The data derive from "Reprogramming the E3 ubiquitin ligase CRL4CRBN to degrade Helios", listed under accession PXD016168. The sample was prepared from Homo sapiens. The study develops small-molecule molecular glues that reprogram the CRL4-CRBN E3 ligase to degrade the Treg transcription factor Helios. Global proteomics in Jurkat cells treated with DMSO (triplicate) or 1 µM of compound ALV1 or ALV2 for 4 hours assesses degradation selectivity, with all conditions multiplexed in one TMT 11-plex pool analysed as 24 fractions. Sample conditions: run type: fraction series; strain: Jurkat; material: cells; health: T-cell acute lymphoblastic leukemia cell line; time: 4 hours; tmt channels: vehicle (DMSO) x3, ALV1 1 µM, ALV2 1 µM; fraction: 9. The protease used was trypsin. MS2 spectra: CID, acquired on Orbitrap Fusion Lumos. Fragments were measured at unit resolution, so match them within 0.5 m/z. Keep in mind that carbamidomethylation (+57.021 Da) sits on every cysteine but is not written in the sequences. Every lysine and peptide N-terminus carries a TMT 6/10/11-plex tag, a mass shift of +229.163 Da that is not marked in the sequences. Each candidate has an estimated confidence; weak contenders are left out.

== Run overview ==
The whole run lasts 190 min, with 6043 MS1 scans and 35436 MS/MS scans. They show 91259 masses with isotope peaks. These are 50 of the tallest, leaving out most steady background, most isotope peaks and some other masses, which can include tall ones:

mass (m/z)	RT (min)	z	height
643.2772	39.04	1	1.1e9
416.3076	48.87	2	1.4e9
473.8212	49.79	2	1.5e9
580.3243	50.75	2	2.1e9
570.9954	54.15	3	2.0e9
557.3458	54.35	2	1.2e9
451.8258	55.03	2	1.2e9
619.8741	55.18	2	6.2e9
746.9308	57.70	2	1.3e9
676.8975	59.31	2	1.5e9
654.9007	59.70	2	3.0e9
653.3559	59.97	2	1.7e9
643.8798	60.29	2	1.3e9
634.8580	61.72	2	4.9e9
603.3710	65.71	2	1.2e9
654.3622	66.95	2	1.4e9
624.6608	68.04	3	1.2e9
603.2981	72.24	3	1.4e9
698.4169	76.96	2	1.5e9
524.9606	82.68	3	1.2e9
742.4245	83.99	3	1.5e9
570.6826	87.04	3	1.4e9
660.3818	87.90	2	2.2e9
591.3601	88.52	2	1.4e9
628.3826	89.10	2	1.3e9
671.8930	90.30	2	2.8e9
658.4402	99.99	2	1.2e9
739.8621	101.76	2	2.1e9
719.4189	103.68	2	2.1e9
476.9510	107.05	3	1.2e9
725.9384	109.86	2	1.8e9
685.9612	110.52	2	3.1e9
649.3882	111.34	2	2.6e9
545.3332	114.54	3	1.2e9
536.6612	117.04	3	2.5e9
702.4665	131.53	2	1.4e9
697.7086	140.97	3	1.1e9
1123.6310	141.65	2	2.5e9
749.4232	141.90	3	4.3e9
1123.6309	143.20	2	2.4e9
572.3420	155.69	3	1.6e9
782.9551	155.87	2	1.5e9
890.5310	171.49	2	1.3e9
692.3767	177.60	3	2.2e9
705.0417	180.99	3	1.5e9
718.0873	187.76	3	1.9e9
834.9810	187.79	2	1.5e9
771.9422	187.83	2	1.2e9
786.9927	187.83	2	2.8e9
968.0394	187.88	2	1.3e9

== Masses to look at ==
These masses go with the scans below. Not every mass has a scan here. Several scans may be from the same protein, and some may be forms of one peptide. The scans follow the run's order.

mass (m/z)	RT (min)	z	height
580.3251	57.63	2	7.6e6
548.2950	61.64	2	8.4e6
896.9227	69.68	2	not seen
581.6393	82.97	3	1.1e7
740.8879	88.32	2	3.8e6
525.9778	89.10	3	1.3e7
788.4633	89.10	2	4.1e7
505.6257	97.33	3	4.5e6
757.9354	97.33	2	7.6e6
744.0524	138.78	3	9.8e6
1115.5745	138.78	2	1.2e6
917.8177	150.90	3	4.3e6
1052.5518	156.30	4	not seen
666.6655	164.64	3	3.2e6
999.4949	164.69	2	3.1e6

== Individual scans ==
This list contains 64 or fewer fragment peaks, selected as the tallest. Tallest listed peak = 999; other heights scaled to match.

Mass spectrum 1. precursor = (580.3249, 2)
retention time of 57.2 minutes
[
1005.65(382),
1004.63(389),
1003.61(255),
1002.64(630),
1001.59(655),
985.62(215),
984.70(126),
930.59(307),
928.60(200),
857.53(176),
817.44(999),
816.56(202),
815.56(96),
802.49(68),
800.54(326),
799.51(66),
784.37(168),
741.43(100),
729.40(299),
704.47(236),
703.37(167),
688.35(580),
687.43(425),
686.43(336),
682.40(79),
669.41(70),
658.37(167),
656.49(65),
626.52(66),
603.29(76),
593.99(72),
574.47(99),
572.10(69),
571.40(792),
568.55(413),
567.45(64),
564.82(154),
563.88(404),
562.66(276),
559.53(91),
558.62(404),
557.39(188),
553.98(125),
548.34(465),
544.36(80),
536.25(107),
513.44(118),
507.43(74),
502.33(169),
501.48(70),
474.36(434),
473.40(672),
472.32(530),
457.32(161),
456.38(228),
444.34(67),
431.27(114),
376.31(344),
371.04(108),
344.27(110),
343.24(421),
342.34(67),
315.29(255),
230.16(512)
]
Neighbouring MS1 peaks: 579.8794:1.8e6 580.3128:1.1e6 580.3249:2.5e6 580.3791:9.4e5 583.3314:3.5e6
What it could be: {"LEWAAGAGR": "99%"}
Source protein: Serine/threonine-protein kinase 11-interacting protein (STK11IP, Q8N1F8)
Peak identities:
m/z 817.44: y8
m/z 571.40: parent-H2O++
m/z 688.35: y7
m/z 472.32: b2
m/z 343.24: b1
m/z 800.54: b5
m/z 729.40: b4
m/z 315.29: a1
m/z 985.62: b8
m/z 928.60: b7
m/z 857.53: b6
m/z 502.33: y6
m/z 658.37: b3
m/z 431.27: y5
m/z 444.34: a2
m/z 799.51: y8-H2O

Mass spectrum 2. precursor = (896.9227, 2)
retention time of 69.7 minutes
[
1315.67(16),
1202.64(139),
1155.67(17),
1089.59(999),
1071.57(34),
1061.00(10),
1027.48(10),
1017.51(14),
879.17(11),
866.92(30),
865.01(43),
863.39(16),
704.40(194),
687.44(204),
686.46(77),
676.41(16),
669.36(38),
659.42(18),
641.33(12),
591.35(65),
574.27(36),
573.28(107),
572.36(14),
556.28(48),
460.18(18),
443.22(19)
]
What it could be: unassigned

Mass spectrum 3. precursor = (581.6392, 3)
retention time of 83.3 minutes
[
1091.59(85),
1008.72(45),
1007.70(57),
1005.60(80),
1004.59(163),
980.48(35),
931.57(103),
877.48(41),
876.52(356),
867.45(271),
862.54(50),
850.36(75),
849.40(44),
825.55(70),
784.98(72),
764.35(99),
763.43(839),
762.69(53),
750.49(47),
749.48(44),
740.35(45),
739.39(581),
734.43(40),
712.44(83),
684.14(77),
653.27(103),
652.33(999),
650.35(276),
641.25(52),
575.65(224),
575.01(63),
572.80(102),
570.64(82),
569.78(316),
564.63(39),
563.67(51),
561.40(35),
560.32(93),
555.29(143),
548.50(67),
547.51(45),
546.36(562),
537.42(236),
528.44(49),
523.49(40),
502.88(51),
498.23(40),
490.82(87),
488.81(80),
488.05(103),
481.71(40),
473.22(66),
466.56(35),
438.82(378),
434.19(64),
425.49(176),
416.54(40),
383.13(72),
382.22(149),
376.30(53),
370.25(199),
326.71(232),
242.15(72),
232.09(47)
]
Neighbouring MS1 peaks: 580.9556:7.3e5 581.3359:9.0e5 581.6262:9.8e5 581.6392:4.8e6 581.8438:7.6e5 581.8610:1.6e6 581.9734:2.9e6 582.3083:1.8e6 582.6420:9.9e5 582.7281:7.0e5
What it could be: {"DFSALLQSPGDAHR": "99%"}
Source protein: Protein KHNYN (KHNYN, O15037)
Peak identities:
m/z 652.33: y6
m/z 763.43: b5
m/z 739.39: y7
m/z 546.36: b8++
m/z 438.82: b6++
m/z 876.52: b6
m/z 650.35: b4
m/z 867.45: y8
m/z 537.42: b8-H2O++
m/z 326.71: y6++
m/z 575.65: parent-H2O+++
m/z 370.25: y7++
m/z 1004.59: b7
m/z 382.22: b5++
m/z 555.29: y5
m/z 653.27: y6 iso1
m/z 764.35: b5 iso1
m/z 490.82: y9++
m/z 1091.59: b8
m/z 1005.60: b7 iso1
m/z 850.36: y8-NH3
m/z 784.98: b13++
m/z 434.19: y8++
m/z 502.88: b7++
m/z 740.35: y7 iso1
m/z 849.40: y8-H2O
m/z 877.48: b6 iso1
m/z 498.23: y4
m/z 980.48: y9

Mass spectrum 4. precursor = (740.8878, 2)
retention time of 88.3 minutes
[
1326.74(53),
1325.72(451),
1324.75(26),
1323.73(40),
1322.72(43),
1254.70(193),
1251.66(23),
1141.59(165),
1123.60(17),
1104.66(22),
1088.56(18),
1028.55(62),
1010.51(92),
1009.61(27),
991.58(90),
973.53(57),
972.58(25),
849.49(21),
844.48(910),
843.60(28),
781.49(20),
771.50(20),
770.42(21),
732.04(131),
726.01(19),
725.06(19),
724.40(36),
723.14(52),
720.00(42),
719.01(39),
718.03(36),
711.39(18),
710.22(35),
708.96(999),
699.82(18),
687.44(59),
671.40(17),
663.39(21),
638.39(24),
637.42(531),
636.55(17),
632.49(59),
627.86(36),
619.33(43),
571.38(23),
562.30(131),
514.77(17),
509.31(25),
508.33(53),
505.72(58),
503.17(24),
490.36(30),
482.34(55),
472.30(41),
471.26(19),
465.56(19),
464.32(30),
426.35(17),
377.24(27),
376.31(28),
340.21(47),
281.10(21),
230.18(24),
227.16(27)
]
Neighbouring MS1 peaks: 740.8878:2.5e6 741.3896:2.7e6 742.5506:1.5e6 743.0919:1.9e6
What it could be: {"LECPDPSILAH": "99%"}
Source protein: Protein unc-13 homolog B (UNC13B, O14795)
Peak identities:
m/z 844.48: b5
m/z 637.42: y6
m/z 1325.72: b10
m/z 1254.70: b9
m/z 1141.59: b8
m/z 732.04: parent-H2O++
m/z 1010.51: b7-H2O
m/z 991.58: y9-H2O
m/z 1028.55: b7
m/z 632.49: b3
m/z 1326.74: b10 iso1
m/z 340.21: y3
m/z 619.33: y6-H2O
m/z 472.30: b2
m/z 1009.61: y9
m/z 227.16: y2
m/z 638.39: y6 iso1
m/z 849.49: y8
m/z 1123.60: b8-H2O

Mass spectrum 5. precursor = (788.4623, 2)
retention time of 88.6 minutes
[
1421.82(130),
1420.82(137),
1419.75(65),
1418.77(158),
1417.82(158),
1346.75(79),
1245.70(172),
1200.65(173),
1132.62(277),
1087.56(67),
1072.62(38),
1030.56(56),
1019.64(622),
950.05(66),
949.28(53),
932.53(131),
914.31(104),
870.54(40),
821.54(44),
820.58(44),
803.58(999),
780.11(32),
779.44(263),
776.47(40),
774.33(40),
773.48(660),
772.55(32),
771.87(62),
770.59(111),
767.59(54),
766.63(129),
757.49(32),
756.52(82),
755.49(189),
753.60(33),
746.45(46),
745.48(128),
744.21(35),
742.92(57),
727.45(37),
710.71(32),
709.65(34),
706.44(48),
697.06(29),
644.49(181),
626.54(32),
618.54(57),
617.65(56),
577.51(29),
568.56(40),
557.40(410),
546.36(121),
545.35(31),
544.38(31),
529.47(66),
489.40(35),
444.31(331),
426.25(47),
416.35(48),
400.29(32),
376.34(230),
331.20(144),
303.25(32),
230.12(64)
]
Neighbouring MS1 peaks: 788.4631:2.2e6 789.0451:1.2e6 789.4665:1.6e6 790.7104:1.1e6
What it could be: {"TLISEPCGIK": "99%"}
Source protein: Protein arginine N-methyltransferase 3 (PRMT3, O60678)
Peak identities:
m/z 803.58: y5
m/z 773.48: b5
m/z 1019.64: y7
m/z 557.40: b3
m/z 444.31: b2
m/z 1132.62: y8
m/z 779.44: parent-H2O++
m/z 376.34: y1
m/z 755.49: b5-H2O
m/z 644.49: b4
m/z 1200.65: b9
m/z 1245.70: y9
m/z 331.20: b1
m/z 932.53: y6
m/z 745.48: a5
m/z 546.36: y3
m/z 756.52: b5-H2O iso1
m/z 1087.56: b8
m/z 1030.56: b7
m/z 706.44: y4
m/z 416.35: a2
m/z 426.25: b2-H2O
m/z 774.33: b5 iso1
m/z 870.54: b6
m/z 489.40: y2
m/z 626.54: b4-H2O
m/z 303.25: a1

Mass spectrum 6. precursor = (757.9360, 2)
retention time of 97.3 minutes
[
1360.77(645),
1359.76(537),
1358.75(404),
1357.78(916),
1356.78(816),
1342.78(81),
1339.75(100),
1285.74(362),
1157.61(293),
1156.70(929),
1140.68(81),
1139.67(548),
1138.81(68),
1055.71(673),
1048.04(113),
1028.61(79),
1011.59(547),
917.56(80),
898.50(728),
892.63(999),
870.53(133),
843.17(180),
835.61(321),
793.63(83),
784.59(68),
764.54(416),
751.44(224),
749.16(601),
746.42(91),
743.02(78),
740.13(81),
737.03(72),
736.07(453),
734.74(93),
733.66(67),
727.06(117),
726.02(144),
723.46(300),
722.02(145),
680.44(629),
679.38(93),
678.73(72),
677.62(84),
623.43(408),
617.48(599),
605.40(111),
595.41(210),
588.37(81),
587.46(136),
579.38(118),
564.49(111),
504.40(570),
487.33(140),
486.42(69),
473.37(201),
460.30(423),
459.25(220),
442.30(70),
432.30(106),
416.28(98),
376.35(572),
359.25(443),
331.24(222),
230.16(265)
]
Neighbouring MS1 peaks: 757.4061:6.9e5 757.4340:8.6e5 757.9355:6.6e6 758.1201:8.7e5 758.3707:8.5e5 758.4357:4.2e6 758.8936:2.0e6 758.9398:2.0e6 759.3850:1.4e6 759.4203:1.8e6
What it could be: {"ETYGAFLQK": "99%"}
Source protein: Exocyst complex component 7 (EXOC7, Q9UPT5)
Peak identities:
m/z 892.63: y6
m/z 1156.70: y8
m/z 898.50: b6
m/z 1055.71: y7
m/z 680.44: b4
m/z 749.16: parent-H2O++
m/z 617.48: y3
m/z 376.35: y1
m/z 504.40: y2
m/z 1139.67: b8
m/z 1011.59: b7
m/z 359.25: b1
m/z 460.30: b2
m/z 764.54: y4
m/z 623.43: b3
m/z 835.61: y5
m/z 1157.61: y8 iso1
m/z 751.44: b5
m/z 331.24: a1
m/z 595.41: a3
m/z 487.33: y2-NH3
m/z 870.53: a6
m/z 605.40: b3-H2O
m/z 432.30: a2
m/z 1140.68: b8 iso1
m/z 442.30: b2-H2O
m/z 486.42: y2-H2O
m/z 1138.81: y8-H2O

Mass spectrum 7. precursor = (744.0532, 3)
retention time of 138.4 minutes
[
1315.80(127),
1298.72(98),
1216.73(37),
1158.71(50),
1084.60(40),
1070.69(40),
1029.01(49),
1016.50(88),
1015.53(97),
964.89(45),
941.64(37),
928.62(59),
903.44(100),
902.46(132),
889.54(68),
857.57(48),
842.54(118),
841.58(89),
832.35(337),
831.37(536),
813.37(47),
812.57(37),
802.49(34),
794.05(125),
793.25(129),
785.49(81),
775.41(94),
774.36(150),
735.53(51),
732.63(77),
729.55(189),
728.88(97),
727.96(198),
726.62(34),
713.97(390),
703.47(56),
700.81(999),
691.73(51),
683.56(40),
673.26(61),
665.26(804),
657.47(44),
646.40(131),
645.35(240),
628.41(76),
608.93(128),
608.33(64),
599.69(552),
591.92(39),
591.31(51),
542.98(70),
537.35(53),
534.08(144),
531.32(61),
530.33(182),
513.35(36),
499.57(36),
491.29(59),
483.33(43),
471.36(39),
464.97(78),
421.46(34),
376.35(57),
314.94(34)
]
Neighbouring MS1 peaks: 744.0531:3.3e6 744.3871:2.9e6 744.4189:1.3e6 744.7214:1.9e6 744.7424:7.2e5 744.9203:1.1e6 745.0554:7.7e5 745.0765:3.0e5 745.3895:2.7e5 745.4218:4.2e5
What it could be: {"AAVQELSSSILAGEDPEER": "99%"}
Source protein: Presenilin-1 (PSEN1, P49768)
Peak identities:
m/z 700.81: b12++
m/z 665.26: b11++
m/z 831.37: y7
m/z 832.35: y7 iso1
m/z 645.35: y5
m/z 530.33: y4
m/z 774.36: y6
m/z 902.46: y8
m/z 646.40: y5 iso1
m/z 1015.53: y9 or b8
m/z 775.41: y6 iso1
m/z 841.58: b6
m/z 628.41: y5-NH3
m/z 542.98: b9-H2O++
m/z 531.32: y4 iso1
m/z 928.62: b7
m/z 813.37: y7-H2O
m/z 1084.60: b9-H2O
m/z 471.36: b3
m/z 513.35: y4-NH3

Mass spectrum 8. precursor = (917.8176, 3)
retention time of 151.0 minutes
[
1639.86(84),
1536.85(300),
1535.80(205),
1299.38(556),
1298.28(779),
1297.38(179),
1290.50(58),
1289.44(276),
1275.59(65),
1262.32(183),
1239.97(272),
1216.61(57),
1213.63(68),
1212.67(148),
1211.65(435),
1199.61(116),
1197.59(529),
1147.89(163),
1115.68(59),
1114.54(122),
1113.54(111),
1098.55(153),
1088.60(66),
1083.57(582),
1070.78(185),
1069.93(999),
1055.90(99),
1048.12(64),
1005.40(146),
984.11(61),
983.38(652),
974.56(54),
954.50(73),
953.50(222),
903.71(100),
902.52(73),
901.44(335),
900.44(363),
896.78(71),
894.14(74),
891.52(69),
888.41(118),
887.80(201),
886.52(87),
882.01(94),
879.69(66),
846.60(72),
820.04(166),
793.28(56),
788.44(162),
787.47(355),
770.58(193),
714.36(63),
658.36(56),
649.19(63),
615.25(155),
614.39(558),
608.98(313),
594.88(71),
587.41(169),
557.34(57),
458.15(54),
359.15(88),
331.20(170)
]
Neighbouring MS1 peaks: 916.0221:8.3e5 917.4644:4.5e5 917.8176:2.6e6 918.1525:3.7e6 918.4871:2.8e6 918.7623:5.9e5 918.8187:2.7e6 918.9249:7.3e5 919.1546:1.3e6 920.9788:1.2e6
What it could be: {"EVEAELCRPLLVCPLEGPEGVR": "99%"}
Source protein: Serine/threonine-protein kinase 11-interacting protein (STK11IP, Q8N1F8)
Peak identities:
m/z 1069.93: b16++
m/z 983.38: y17++
m/z 614.39: y6
m/z 1197.59: y21++
m/z 900.44: b6
m/z 787.47: b5
m/z 608.98: b8++
m/z 1289.44: b21++
m/z 1239.97: b20++
m/z 953.50: y9
m/z 1535.80: y14
m/z 770.58: b11++
m/z 331.20: y3
m/z 587.41: b3
m/z 820.04: b12++
m/z 1147.89: y20++
m/z 788.44: b5 iso1
m/z 615.25: y6 iso1
m/z 1098.55: b17++
m/z 1005.40: b15++
m/z 1199.61: b8-NH3
m/z 1113.54: y10
m/z 359.15: b1
m/z 954.50: y9 iso1
m/z 846.60: y15++
m/z 714.36: b10++
m/z 557.34: y5
m/z 1216.61: b8
m/z 658.36: b4
m/z 458.15: b2

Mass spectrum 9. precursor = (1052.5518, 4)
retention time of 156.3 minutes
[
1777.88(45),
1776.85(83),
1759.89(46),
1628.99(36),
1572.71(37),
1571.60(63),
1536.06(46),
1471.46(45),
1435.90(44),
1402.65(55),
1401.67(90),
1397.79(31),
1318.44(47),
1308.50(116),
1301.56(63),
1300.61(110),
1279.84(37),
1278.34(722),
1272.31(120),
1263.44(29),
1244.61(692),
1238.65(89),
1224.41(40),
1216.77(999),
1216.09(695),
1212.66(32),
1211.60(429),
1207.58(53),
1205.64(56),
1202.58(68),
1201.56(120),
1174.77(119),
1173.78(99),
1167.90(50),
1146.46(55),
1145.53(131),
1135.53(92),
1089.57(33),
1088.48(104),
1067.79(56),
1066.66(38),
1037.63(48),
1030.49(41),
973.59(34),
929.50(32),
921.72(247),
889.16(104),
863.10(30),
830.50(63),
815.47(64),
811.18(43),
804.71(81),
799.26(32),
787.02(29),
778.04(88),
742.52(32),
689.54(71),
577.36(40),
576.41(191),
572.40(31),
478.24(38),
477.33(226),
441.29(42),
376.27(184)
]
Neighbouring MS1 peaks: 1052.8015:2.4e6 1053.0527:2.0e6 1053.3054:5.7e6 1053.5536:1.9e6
What it could be: {"VNDASVNTDPATSASTVDVKPSPSAAEADFDIVTK": "99%"}
Source protein: Isoform 2 of Tax1-binding protein 1 (TAX1BP1, Q86VP1-2) (or a close relative)
Peak identities:
m/z 1216.09: b20++
m/z 921.72: b17-H2O++
m/z 477.33: y2
m/z 576.41: y3
m/z 376.27: y1
m/z 1145.53: b9
m/z 1174.77: y18++
m/z 1308.50: b22++
m/z 889.16: y15++
m/z 1776.85: y15
m/z 689.54: y4
m/z 815.47: b6
m/z 1067.79: y16++
m/z 1146.46: b9 iso1
m/z 1037.63: b19++
m/z 1318.44: y21++
m/z 1536.06: b27++
m/z 1471.46: b26++
m/z 1777.88: y15 iso1
m/z 1435.90: b25++
m/z 1030.49: b8
m/z 577.36: y3 iso1
m/z 1224.41: y19++
m/z 478.24: y2 iso1
m/z 1066.66: y7
m/z 1628.99: b29++
m/z 929.50: b7

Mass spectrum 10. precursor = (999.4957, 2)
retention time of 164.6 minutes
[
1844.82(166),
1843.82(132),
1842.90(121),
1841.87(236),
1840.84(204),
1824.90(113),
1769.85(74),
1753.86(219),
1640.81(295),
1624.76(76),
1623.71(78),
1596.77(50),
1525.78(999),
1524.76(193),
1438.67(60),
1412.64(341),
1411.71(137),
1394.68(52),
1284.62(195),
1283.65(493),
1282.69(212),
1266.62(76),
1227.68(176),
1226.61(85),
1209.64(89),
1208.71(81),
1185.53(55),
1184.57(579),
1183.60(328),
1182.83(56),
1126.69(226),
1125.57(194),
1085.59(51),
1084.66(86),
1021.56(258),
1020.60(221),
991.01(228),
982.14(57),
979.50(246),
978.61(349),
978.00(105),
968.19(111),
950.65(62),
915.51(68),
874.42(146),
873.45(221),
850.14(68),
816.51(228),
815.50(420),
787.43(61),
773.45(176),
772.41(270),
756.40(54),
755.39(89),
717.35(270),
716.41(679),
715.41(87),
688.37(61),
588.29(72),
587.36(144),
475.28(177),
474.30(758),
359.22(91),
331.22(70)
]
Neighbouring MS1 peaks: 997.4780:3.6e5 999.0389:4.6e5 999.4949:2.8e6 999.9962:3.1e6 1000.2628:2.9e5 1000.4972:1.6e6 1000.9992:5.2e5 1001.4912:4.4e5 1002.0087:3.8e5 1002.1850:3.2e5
What it could be: {"EDIEVYFTGPGWEAR": "99%"}
Source protein: Transcription factor p65 (RELA, Q04206)
Peak identities:
m/z 474.30: b2
m/z 716.41: b4
m/z 1283.65: b9
m/z 815.50: b5
m/z 978.61: b6
m/z 1183.60: y10
m/z 717.35: b4 iso1
m/z 772.41: y7
m/z 979.50: b6 iso1
m/z 816.51: b5 iso1
m/z 873.45: y8
m/z 1020.60: y9
m/z 1282.69: y11
m/z 1284.62: b9 iso1
m/z 1125.57: b7
m/z 1524.76: y13
m/z 475.28: b2 iso1
m/z 874.42: y8 iso1
m/z 587.36: b3
m/z 1411.71: y12
m/z 359.22: b1
m/z 755.39: y7-NH3
m/z 715.41: y6
m/z 1226.61: b8
m/z 1208.71: b8-H2O
m/z 1623.71: b12
m/z 1624.76: b12 iso1
m/z 1266.62: b9-NH3
m/z 588.29: b3 iso1
m/z 331.22: a1
m/z 950.65: a6
m/z 787.43: a5
m/z 688.37: a4
m/z 756.40: y7-NH3 iso1
m/z 1394.68: y12-NH3

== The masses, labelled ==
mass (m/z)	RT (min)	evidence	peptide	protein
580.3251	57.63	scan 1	LEWAAGAGR	STK11IP
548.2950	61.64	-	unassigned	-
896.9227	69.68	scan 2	unassigned	-
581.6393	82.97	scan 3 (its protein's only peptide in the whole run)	DFSALLQSPGDAHR	KHNYN (rests on one peptide)
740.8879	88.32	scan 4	LECPDPSILAH	UNC13B
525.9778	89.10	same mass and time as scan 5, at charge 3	TLISEPCGIK	PRMT3
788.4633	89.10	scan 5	TLISEPCGIK	PRMT3
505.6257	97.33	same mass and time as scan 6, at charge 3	ETYGAFLQK	EXOC7
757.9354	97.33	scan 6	ETYGAFLQK	EXOC7
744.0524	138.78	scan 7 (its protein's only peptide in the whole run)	AAVQELSSSILAGEDPEER	PSEN1 (rests on one peptide)
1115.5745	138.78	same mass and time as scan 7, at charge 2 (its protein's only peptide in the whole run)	AAVQELSSSILAGEDPEER	PSEN1 (rests on one peptide)
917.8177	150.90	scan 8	EVEAELCRPLLVCPLEGPEGVR	STK11IP
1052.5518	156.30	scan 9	VNDASVNTDPATSASTVDVKPSPSAAEADFDIVTK	TAX1BP1 (or a close relative)
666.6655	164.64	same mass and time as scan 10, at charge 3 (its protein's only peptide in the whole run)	EDIEVYFTGPGWEAR	RELA (rests on one peptide)
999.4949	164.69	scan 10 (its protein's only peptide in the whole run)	EDIEVYFTGPGWEAR	RELA (rests on one peptide)

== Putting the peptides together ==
- Scans 1 and 8: 2 peptides of Serine/threonine-protein kinase 11-interacting protein (STK11IP, Q8N1F8). These scans cover residues 532-553 and 878-886 of its 1088 residues.